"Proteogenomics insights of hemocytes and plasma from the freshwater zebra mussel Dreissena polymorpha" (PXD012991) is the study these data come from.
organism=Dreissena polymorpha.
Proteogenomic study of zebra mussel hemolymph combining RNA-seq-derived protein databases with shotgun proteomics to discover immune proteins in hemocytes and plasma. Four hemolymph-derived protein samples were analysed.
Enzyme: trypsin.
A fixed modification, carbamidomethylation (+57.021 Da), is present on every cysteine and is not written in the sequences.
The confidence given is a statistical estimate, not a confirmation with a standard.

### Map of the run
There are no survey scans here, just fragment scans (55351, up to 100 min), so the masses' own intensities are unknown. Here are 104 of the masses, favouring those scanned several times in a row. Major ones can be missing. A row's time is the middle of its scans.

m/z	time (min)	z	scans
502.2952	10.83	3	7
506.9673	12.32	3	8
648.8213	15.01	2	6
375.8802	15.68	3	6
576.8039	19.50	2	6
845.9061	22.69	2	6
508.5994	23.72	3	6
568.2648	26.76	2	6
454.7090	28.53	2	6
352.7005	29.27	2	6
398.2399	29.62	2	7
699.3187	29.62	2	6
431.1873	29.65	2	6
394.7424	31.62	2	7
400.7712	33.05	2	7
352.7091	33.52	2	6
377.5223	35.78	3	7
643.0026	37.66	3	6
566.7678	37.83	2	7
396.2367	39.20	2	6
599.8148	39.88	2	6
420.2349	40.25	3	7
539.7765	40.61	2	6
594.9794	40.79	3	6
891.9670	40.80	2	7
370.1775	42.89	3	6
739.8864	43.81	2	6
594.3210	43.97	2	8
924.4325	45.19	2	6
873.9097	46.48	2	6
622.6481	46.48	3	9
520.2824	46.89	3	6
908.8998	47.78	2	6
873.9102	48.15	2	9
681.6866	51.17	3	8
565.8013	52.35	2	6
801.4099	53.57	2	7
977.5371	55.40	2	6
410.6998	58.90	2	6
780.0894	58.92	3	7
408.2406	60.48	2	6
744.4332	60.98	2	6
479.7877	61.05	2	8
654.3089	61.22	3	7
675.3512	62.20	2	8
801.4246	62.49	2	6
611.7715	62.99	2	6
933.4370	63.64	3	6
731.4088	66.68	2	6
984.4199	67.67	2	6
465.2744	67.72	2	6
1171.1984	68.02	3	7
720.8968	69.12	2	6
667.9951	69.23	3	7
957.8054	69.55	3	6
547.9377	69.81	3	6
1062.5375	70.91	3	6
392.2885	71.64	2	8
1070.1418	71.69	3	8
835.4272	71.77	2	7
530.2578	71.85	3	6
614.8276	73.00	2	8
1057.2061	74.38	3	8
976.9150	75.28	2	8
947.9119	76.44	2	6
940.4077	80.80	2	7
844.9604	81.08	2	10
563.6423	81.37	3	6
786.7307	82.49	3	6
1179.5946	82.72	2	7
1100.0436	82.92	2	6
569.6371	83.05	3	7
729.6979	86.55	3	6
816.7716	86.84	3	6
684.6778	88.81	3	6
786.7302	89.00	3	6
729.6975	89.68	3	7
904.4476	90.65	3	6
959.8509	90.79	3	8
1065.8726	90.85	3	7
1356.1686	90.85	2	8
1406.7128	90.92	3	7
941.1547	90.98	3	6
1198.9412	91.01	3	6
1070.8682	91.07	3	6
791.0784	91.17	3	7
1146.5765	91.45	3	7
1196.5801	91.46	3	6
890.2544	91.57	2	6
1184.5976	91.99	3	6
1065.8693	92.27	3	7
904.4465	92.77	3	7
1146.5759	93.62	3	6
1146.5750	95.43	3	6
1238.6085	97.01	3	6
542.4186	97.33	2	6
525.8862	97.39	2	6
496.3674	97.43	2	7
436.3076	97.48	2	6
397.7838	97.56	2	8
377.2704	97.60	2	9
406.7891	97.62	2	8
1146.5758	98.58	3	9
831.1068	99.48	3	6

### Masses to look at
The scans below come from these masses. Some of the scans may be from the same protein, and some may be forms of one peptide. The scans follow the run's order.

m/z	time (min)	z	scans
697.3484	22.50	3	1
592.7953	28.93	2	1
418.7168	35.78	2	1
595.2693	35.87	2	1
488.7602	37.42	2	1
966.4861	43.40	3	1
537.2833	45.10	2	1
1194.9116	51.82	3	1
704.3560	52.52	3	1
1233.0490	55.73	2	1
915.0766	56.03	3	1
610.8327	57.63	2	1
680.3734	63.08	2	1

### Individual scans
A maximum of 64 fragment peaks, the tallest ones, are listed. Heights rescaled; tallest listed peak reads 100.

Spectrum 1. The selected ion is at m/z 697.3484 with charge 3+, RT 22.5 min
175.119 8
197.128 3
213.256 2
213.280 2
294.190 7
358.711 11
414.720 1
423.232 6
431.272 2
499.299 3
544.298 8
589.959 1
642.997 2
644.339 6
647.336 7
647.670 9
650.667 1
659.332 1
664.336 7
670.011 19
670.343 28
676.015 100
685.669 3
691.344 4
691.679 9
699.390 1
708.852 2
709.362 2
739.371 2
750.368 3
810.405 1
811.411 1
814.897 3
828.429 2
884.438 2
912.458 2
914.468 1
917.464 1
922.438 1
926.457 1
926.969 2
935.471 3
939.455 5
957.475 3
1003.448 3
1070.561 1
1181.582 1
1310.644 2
Candidate sequences: no peptide assigned

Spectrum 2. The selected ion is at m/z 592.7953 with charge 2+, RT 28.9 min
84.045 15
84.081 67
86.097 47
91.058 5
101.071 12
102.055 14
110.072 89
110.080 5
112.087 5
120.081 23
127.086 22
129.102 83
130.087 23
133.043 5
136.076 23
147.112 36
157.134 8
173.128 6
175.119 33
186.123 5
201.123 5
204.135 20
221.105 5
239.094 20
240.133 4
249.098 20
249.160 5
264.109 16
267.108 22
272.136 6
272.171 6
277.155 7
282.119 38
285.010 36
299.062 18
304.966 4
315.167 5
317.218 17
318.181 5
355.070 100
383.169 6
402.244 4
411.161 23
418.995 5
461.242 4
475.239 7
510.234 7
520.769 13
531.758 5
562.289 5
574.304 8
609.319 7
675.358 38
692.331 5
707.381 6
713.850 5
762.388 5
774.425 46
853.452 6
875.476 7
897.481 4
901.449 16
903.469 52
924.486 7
Candidate sequences:
1. SGHEVTVWNR (confidence 99%)
Ion assignments:
y1: 175.119
y3: 475.239
y4: 574.304
y5: 675.358
y6: 774.425
y7: 903.469
y8++: 520.769
b3: 282.119
b4: 411.161
b5: 510.234
y2-NH3: 272.136
b3-H2O: 264.109
b7-H2O: 692.331
a4: 383.169
imm E-H2O: 84.045
imm E: 102.055
imm H: 110.072
imm R-NH3: 112.087

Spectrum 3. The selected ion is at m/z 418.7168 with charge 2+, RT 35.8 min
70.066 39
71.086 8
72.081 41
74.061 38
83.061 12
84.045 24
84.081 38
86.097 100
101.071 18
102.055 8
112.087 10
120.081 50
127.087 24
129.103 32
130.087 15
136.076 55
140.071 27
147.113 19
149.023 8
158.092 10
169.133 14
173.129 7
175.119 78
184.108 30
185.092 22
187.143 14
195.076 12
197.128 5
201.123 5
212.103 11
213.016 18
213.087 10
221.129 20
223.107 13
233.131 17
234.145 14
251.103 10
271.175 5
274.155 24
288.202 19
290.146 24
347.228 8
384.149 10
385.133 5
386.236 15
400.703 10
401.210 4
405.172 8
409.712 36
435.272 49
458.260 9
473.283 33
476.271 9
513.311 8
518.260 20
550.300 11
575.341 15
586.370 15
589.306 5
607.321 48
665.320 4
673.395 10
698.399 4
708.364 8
Candidate sequences:
1. QTGDFLR (confidence 98%)
Ion assignments:
y1: 175.119
y2: 288.202
y3: 435.272
y4: 550.300
y5: 607.321
y6: 708.364
y1-NH3: 158.092
y2-NH3: 271.175
y5-H2O: 589.306
b2-H2O: 212.103
b2-NH3: 213.087
b4-H2O: 384.149
b4-NH3: 385.133
a1: 101.071
prec-H2O++: 409.712
imm T: 74.061
imm Q-NH3: 84.045
imm L/I: 86.097
imm R-NH3: 112.087
imm F: 120.081

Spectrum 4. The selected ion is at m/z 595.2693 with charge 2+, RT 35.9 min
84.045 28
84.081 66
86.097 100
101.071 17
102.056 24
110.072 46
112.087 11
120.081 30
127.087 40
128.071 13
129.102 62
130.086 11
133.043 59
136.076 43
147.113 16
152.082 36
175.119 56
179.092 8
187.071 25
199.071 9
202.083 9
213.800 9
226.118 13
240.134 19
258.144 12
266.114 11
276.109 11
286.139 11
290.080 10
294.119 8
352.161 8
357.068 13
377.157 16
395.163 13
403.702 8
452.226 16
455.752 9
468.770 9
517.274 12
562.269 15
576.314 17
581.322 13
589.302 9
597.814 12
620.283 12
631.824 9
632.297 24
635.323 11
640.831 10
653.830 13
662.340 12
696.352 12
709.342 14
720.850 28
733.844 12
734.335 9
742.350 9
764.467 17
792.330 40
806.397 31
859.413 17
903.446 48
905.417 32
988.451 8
Candidate sequences:
1. NSEYDFMKR (confidence 90%)
Ion assignments:
y1: 175.119
y4: 581.322
y5: 696.352
y6: 859.413
y7: 988.451
b2: 202.083
imm E-H2O: 84.045
imm K-NH3: 84.081
imm E: 102.056
imm R-NH3: 112.087
imm F: 120.081
imm Y: 136.076

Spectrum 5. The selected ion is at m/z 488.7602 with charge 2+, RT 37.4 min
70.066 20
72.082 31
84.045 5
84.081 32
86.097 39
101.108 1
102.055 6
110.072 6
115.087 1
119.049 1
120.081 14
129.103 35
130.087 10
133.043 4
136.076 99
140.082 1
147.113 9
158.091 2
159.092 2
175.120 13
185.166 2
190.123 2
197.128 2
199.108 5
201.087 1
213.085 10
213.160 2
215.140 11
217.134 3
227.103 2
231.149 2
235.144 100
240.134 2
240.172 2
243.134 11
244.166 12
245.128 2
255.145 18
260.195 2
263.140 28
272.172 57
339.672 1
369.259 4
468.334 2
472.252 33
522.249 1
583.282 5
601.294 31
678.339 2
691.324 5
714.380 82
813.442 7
Candidate sequences:
1. YVLEAEPR (confidence 99%)
Ion assignments:
y1: 175.120
y2: 272.172
y4: 472.252
y5: 601.294
y6: 714.380
y7: 813.442
b2: 263.140
y1-NH3: 158.091
y2-NH3: 255.145
y5-H2O: 583.282
b2-H2O: 245.128
a2: 235.144
int(VL-CO): 185.166
int(EP-CO): 199.108
int(EA): 201.087
int(VL): 213.160
int(LE-CO): 215.140
int(EP): 227.103
int(LE): 243.134
imm P: 70.066
imm V: 72.082
imm E-H2O: 84.045
imm L/I: 86.097
imm E: 102.055
imm Y: 136.076

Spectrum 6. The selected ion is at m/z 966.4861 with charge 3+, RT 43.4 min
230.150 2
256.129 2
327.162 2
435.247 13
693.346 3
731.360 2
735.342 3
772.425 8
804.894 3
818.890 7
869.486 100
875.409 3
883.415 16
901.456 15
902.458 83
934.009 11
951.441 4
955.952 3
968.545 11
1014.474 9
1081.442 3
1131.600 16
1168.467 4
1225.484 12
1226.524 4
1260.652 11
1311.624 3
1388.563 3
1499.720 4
Candidate sequences:
1. TKEEIEHTTELSTHEYVPPAGAITSR picked at isotope +1 (confidence 90%)
Ion assignments:
y8: 772.425
y9: 869.486
y9++: 435.247
y10: 968.545
y11: 1131.600
y12: 1260.652
b2: 230.150
b11: 1311.624
b13: 1499.720
b14++: 818.890
b15++: 883.415
b17++: 1014.474
b8-NH3: 951.441
b16-H2O++: 955.952

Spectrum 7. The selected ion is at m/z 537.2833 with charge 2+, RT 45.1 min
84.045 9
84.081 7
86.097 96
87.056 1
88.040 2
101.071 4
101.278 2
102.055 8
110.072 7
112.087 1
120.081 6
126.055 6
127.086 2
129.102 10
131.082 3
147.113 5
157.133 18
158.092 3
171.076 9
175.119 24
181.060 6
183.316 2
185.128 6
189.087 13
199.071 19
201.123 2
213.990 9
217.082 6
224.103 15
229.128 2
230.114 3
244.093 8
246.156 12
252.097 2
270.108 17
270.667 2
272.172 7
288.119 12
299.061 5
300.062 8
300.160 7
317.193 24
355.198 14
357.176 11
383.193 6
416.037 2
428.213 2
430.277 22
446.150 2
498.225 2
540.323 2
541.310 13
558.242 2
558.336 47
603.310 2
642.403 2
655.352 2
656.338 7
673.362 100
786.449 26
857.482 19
Candidate sequences:
1. ESAIDQLAAR (confidence 99%)
Ion assignments:
y1: 175.119
y2: 246.156
y3: 317.193
y4: 430.277
y5: 558.336
y6: 673.362
y7: 786.449
y8: 857.482
b2: 217.082
b3: 288.119
y1-NH3: 158.092
y2-NH3: 229.128
y5-NH3: 541.310
y6-H2O: 655.352
y6-NH3: 656.338
b2-H2O: 199.071
b3-H2O: 270.108
b4-H2O: 383.193
b5-H2O: 498.225
a1: 102.055
a2: 189.087
int(AI-CO): 157.133
int(AI): 185.128
int(DQ): 244.093
int(IDQ): 357.176
int(AIDQ): 428.213
imm E-H2O: 84.045
imm L/I: 86.097
imm D: 88.040
imm Q: 101.071
imm R-NH3: 112.087

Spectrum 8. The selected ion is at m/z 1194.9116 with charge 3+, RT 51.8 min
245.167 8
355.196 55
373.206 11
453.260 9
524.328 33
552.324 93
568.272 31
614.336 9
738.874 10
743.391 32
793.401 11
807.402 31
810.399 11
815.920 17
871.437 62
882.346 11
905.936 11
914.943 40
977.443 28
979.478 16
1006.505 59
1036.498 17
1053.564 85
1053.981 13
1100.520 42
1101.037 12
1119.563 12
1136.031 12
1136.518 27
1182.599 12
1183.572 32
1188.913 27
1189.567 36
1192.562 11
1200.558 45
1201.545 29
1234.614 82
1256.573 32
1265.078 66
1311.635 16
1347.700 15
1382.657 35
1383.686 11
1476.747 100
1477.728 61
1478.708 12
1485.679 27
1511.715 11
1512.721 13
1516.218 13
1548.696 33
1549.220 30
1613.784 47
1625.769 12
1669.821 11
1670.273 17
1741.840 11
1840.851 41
Candidate sequences:
1. RAPQVPQNDLDLEHQSQNEAEEPNVEQIEPK picked at isotope +1 (confidence 99%)
Ion assignments:
y3: 373.206
y6: 743.391
y9: 1053.564
y10: 1182.599
y11: 1311.635
y12: 1382.657
y13: 1511.715
y14: 1625.769
y16: 1840.851
b4: 453.260
b5: 552.324
b9: 1006.505
b11: 1234.614
b12: 1347.700
b13: 1476.747
b13++: 738.874
b14: 1613.784
b14++: 807.402
b15: 1741.840
b15++: 871.437
b16++: 914.943
b19++: 1100.520
b20++: 1136.031
b21++: 1200.558
b22++: 1265.078
b27++: 1548.696
y3-H2O: 355.196
b16-H2O++: 905.936
b22-NH3++: 1256.573
a5: 524.328
prec-NH3+++: 1188.913
int(PQNDL): 568.272
y13 isotope: 1512.721

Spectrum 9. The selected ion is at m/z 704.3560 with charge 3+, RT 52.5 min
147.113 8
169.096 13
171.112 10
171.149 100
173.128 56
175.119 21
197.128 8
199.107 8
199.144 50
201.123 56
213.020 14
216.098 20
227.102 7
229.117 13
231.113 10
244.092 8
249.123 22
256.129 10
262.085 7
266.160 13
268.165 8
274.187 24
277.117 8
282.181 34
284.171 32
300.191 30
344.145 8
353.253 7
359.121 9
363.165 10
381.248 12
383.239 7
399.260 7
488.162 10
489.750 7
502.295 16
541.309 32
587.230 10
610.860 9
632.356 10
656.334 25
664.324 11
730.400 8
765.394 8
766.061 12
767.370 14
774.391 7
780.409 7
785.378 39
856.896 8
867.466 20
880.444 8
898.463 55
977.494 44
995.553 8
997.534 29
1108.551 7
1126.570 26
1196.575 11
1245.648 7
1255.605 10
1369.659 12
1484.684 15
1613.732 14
Candidate sequences:
1. VVTVVEDNEEVLEDGTVHK (confidence 99%)
Ion assignments:
y1: 147.113
y2: 284.171
y3: 383.239
y5: 541.309
y6: 656.334
y7: 785.378
y8: 898.463
y9: 997.534
y10: 1126.570
y11: 1255.605
y12: 1369.659
y13: 1484.684
y14: 1613.732
y15++: 856.896
b2: 199.144
b3: 300.191
b4: 399.260
y2-H2O: 266.160
y7-H2O: 767.370
y8-H2O: 880.444
y10-H2O: 1108.551
b3-H2O: 282.181
b4-H2O: 381.248
b11-NH3: 1196.575
a2: 171.149
int(VT-CO): 173.128
int(VT): 201.123
int(NE-CO): 216.098
int(VE): 229.117
int(NE): 244.092
int(VED): 344.145
int(EDN): 359.121
int(EDNE): 488.162

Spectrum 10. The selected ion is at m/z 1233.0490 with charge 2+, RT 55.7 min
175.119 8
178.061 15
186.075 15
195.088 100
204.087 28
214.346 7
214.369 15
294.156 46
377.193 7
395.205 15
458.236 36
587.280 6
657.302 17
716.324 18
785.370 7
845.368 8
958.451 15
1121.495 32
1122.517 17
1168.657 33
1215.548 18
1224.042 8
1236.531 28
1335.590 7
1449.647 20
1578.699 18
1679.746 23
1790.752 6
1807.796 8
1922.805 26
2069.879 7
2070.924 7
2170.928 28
Candidate sequences:
1. GHVTFDQTENVDYLEEEGPER picked at isotope +1 (confidence 99%)
Ion assignments:
y1: 175.119
y4: 458.236
y5: 587.280
y6: 716.324
y7: 845.368
y8: 958.451
y9: 1121.495
y10: 1236.531
y11: 1335.590
y12: 1449.647
y13: 1578.699
y14: 1679.746
y15: 1807.796
y16: 1922.805
y17: 2069.879
y18: 2170.928
b2: 195.088
b3: 294.156
b4: 395.205
b6: 657.302
b7: 785.370
y15-NH3: 1790.752
b4-H2O: 377.193
prec-NH3++: 1224.042

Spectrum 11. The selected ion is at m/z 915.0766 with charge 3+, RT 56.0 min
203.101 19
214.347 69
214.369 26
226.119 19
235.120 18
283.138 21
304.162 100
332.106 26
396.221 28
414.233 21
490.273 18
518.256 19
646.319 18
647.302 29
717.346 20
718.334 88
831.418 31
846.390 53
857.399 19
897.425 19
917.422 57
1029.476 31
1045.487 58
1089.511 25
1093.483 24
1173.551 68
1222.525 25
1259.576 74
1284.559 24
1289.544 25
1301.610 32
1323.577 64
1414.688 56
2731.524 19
Candidate sequences:
1. IAPHAPSEGDNMSITEDM[Oxidation]IAEVDER (confidence 90%)
Ion assignments:
y2: 304.162
y4: 518.256
y5: 647.302
y6: 718.334
y7: 831.418
y9: 1093.483
y10: 1222.525
y11: 1323.577
b5: 490.273
b11: 1089.511
y11-CH4SO: 1259.576
b13-H2O: 1289.544

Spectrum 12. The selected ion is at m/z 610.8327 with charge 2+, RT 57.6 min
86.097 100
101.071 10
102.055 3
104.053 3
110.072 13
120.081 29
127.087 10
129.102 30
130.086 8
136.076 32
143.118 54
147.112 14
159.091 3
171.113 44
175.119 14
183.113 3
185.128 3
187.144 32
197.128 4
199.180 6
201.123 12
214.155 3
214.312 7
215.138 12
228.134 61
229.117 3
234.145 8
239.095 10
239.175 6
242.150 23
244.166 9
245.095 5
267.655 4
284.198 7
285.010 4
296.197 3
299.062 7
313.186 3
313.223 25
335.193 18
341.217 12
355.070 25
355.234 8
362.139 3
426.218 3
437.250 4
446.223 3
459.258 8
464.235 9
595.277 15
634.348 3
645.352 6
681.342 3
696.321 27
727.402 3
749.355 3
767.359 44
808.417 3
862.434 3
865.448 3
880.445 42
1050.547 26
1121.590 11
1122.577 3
Candidate sequences:
1. VAGLLATMETSK (confidence 99%)
Ion assignments:
y1: 147.112
y2: 234.145
y3: 335.193
y4: 464.235
y5: 595.277
y6: 696.321
y7: 767.359
y8: 880.445
y10: 1050.547
y11: 1121.590
b2: 171.113
b3: 228.134
b4: 341.217
y1-H2O: 129.102
y1-NH3: 130.086
y4-H2O: 446.223
y7-H2O: 749.355
y8-H2O: 862.434
a2: 143.118
a4: 313.223
int(LA): 185.128
int(AGL): 242.150
int(GLL): 284.198
int(AGLL): 355.234
int(TME): 362.139
imm L/I: 86.097
imm E: 102.055
imm M: 104.053

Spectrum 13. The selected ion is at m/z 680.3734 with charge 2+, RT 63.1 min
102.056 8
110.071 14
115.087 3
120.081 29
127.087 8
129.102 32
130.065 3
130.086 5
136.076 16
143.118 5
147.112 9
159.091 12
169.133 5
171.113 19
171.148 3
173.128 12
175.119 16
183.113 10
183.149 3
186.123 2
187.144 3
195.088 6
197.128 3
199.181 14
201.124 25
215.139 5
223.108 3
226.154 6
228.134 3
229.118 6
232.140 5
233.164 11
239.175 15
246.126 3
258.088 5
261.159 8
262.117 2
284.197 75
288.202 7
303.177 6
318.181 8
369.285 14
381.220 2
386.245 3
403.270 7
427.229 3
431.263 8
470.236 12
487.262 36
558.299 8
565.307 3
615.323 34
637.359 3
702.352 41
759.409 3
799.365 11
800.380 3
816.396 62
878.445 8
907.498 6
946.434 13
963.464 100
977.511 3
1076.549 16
Candidate sequences:
1. LGLIFNSGAPSAGR (confidence 99%)
Ion assignments:
y1: 175.119
y2: 232.140
y3: 303.177
y5: 487.262
y6: 558.299
y7: 615.323
y8: 702.352
y9: 816.396
y10: 963.464
y11: 1076.549
b2: 171.113
b3: 284.197
y5-NH3: 470.236
y9-NH3: 799.365
y10-NH3: 946.434
a2: 143.118
int(IF-CO): 233.164
int(IF): 261.159
int(FN): 262.117
int(GLIF): 431.263
imm F: 120.081

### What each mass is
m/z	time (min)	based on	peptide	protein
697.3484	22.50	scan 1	unknown	-
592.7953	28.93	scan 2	SGHEVTVWNR	6-phosphogluconate dehydrogenase NADP-binding domain-containing protein (A0A9D4KED9)
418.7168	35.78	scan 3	QTGDFLR	Uncharacterized protein (A0A9D4G540)
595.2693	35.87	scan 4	NSEYDFMKR	Uncharacterized protein (A0A9D4G540)
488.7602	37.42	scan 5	YVLEAEPR	Uncharacterized protein (A0A9D4G540)
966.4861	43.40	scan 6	TKEEIEHTTELSTHEYVPPAGAITSR picked at isotope +1	Ankyrin (A0A9D4RI74)
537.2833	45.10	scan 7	ESAIDQLAAR	Ankyrin (A0A9D4RI74)
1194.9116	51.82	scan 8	RAPQVPQNDLDLEHQSQNEAEEPNVEQIEPK picked at isotope +1	Ankyrin (A0A9D4RI74)
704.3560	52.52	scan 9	VVTVVEDNEEVLEDGTVHK	Ankyrin (A0A9D4RI74)
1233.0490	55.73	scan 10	GHVTFDQTENVDYLEEEGPER picked at isotope +1	Ankyrin (A0A9D4RI74)
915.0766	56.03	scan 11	IAPHAPSEGDNMSITEDM[Oxidation]IAEVDER	Ankyrin (A0A9D4RI74)
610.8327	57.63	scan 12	VAGLLATMETSK	Uncharacterized protein (A0A9D4G540)
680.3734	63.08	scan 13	LGLIFNSGAPSAGR	Uncharacterized protein (A0A9D4G540)

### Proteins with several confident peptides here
- Scans 3, 4, 5, 12 and 13: 5 peptides of Uncharacterized protein (DPMN_139111, A0A9D4G540). These scans cover residues 114-122, 320-333, 395-401, 702-713 and 791-798 of its 818 residues.
- Scans 6, 7, 8, 9, 10 and 11: 6 peptides of Ankyrin (DPMN_032705, A0A9D4RI74). These scans cover residues 666-690, 775-805, 852-861, 914-953 and 1184-1209 of its 1336 residues.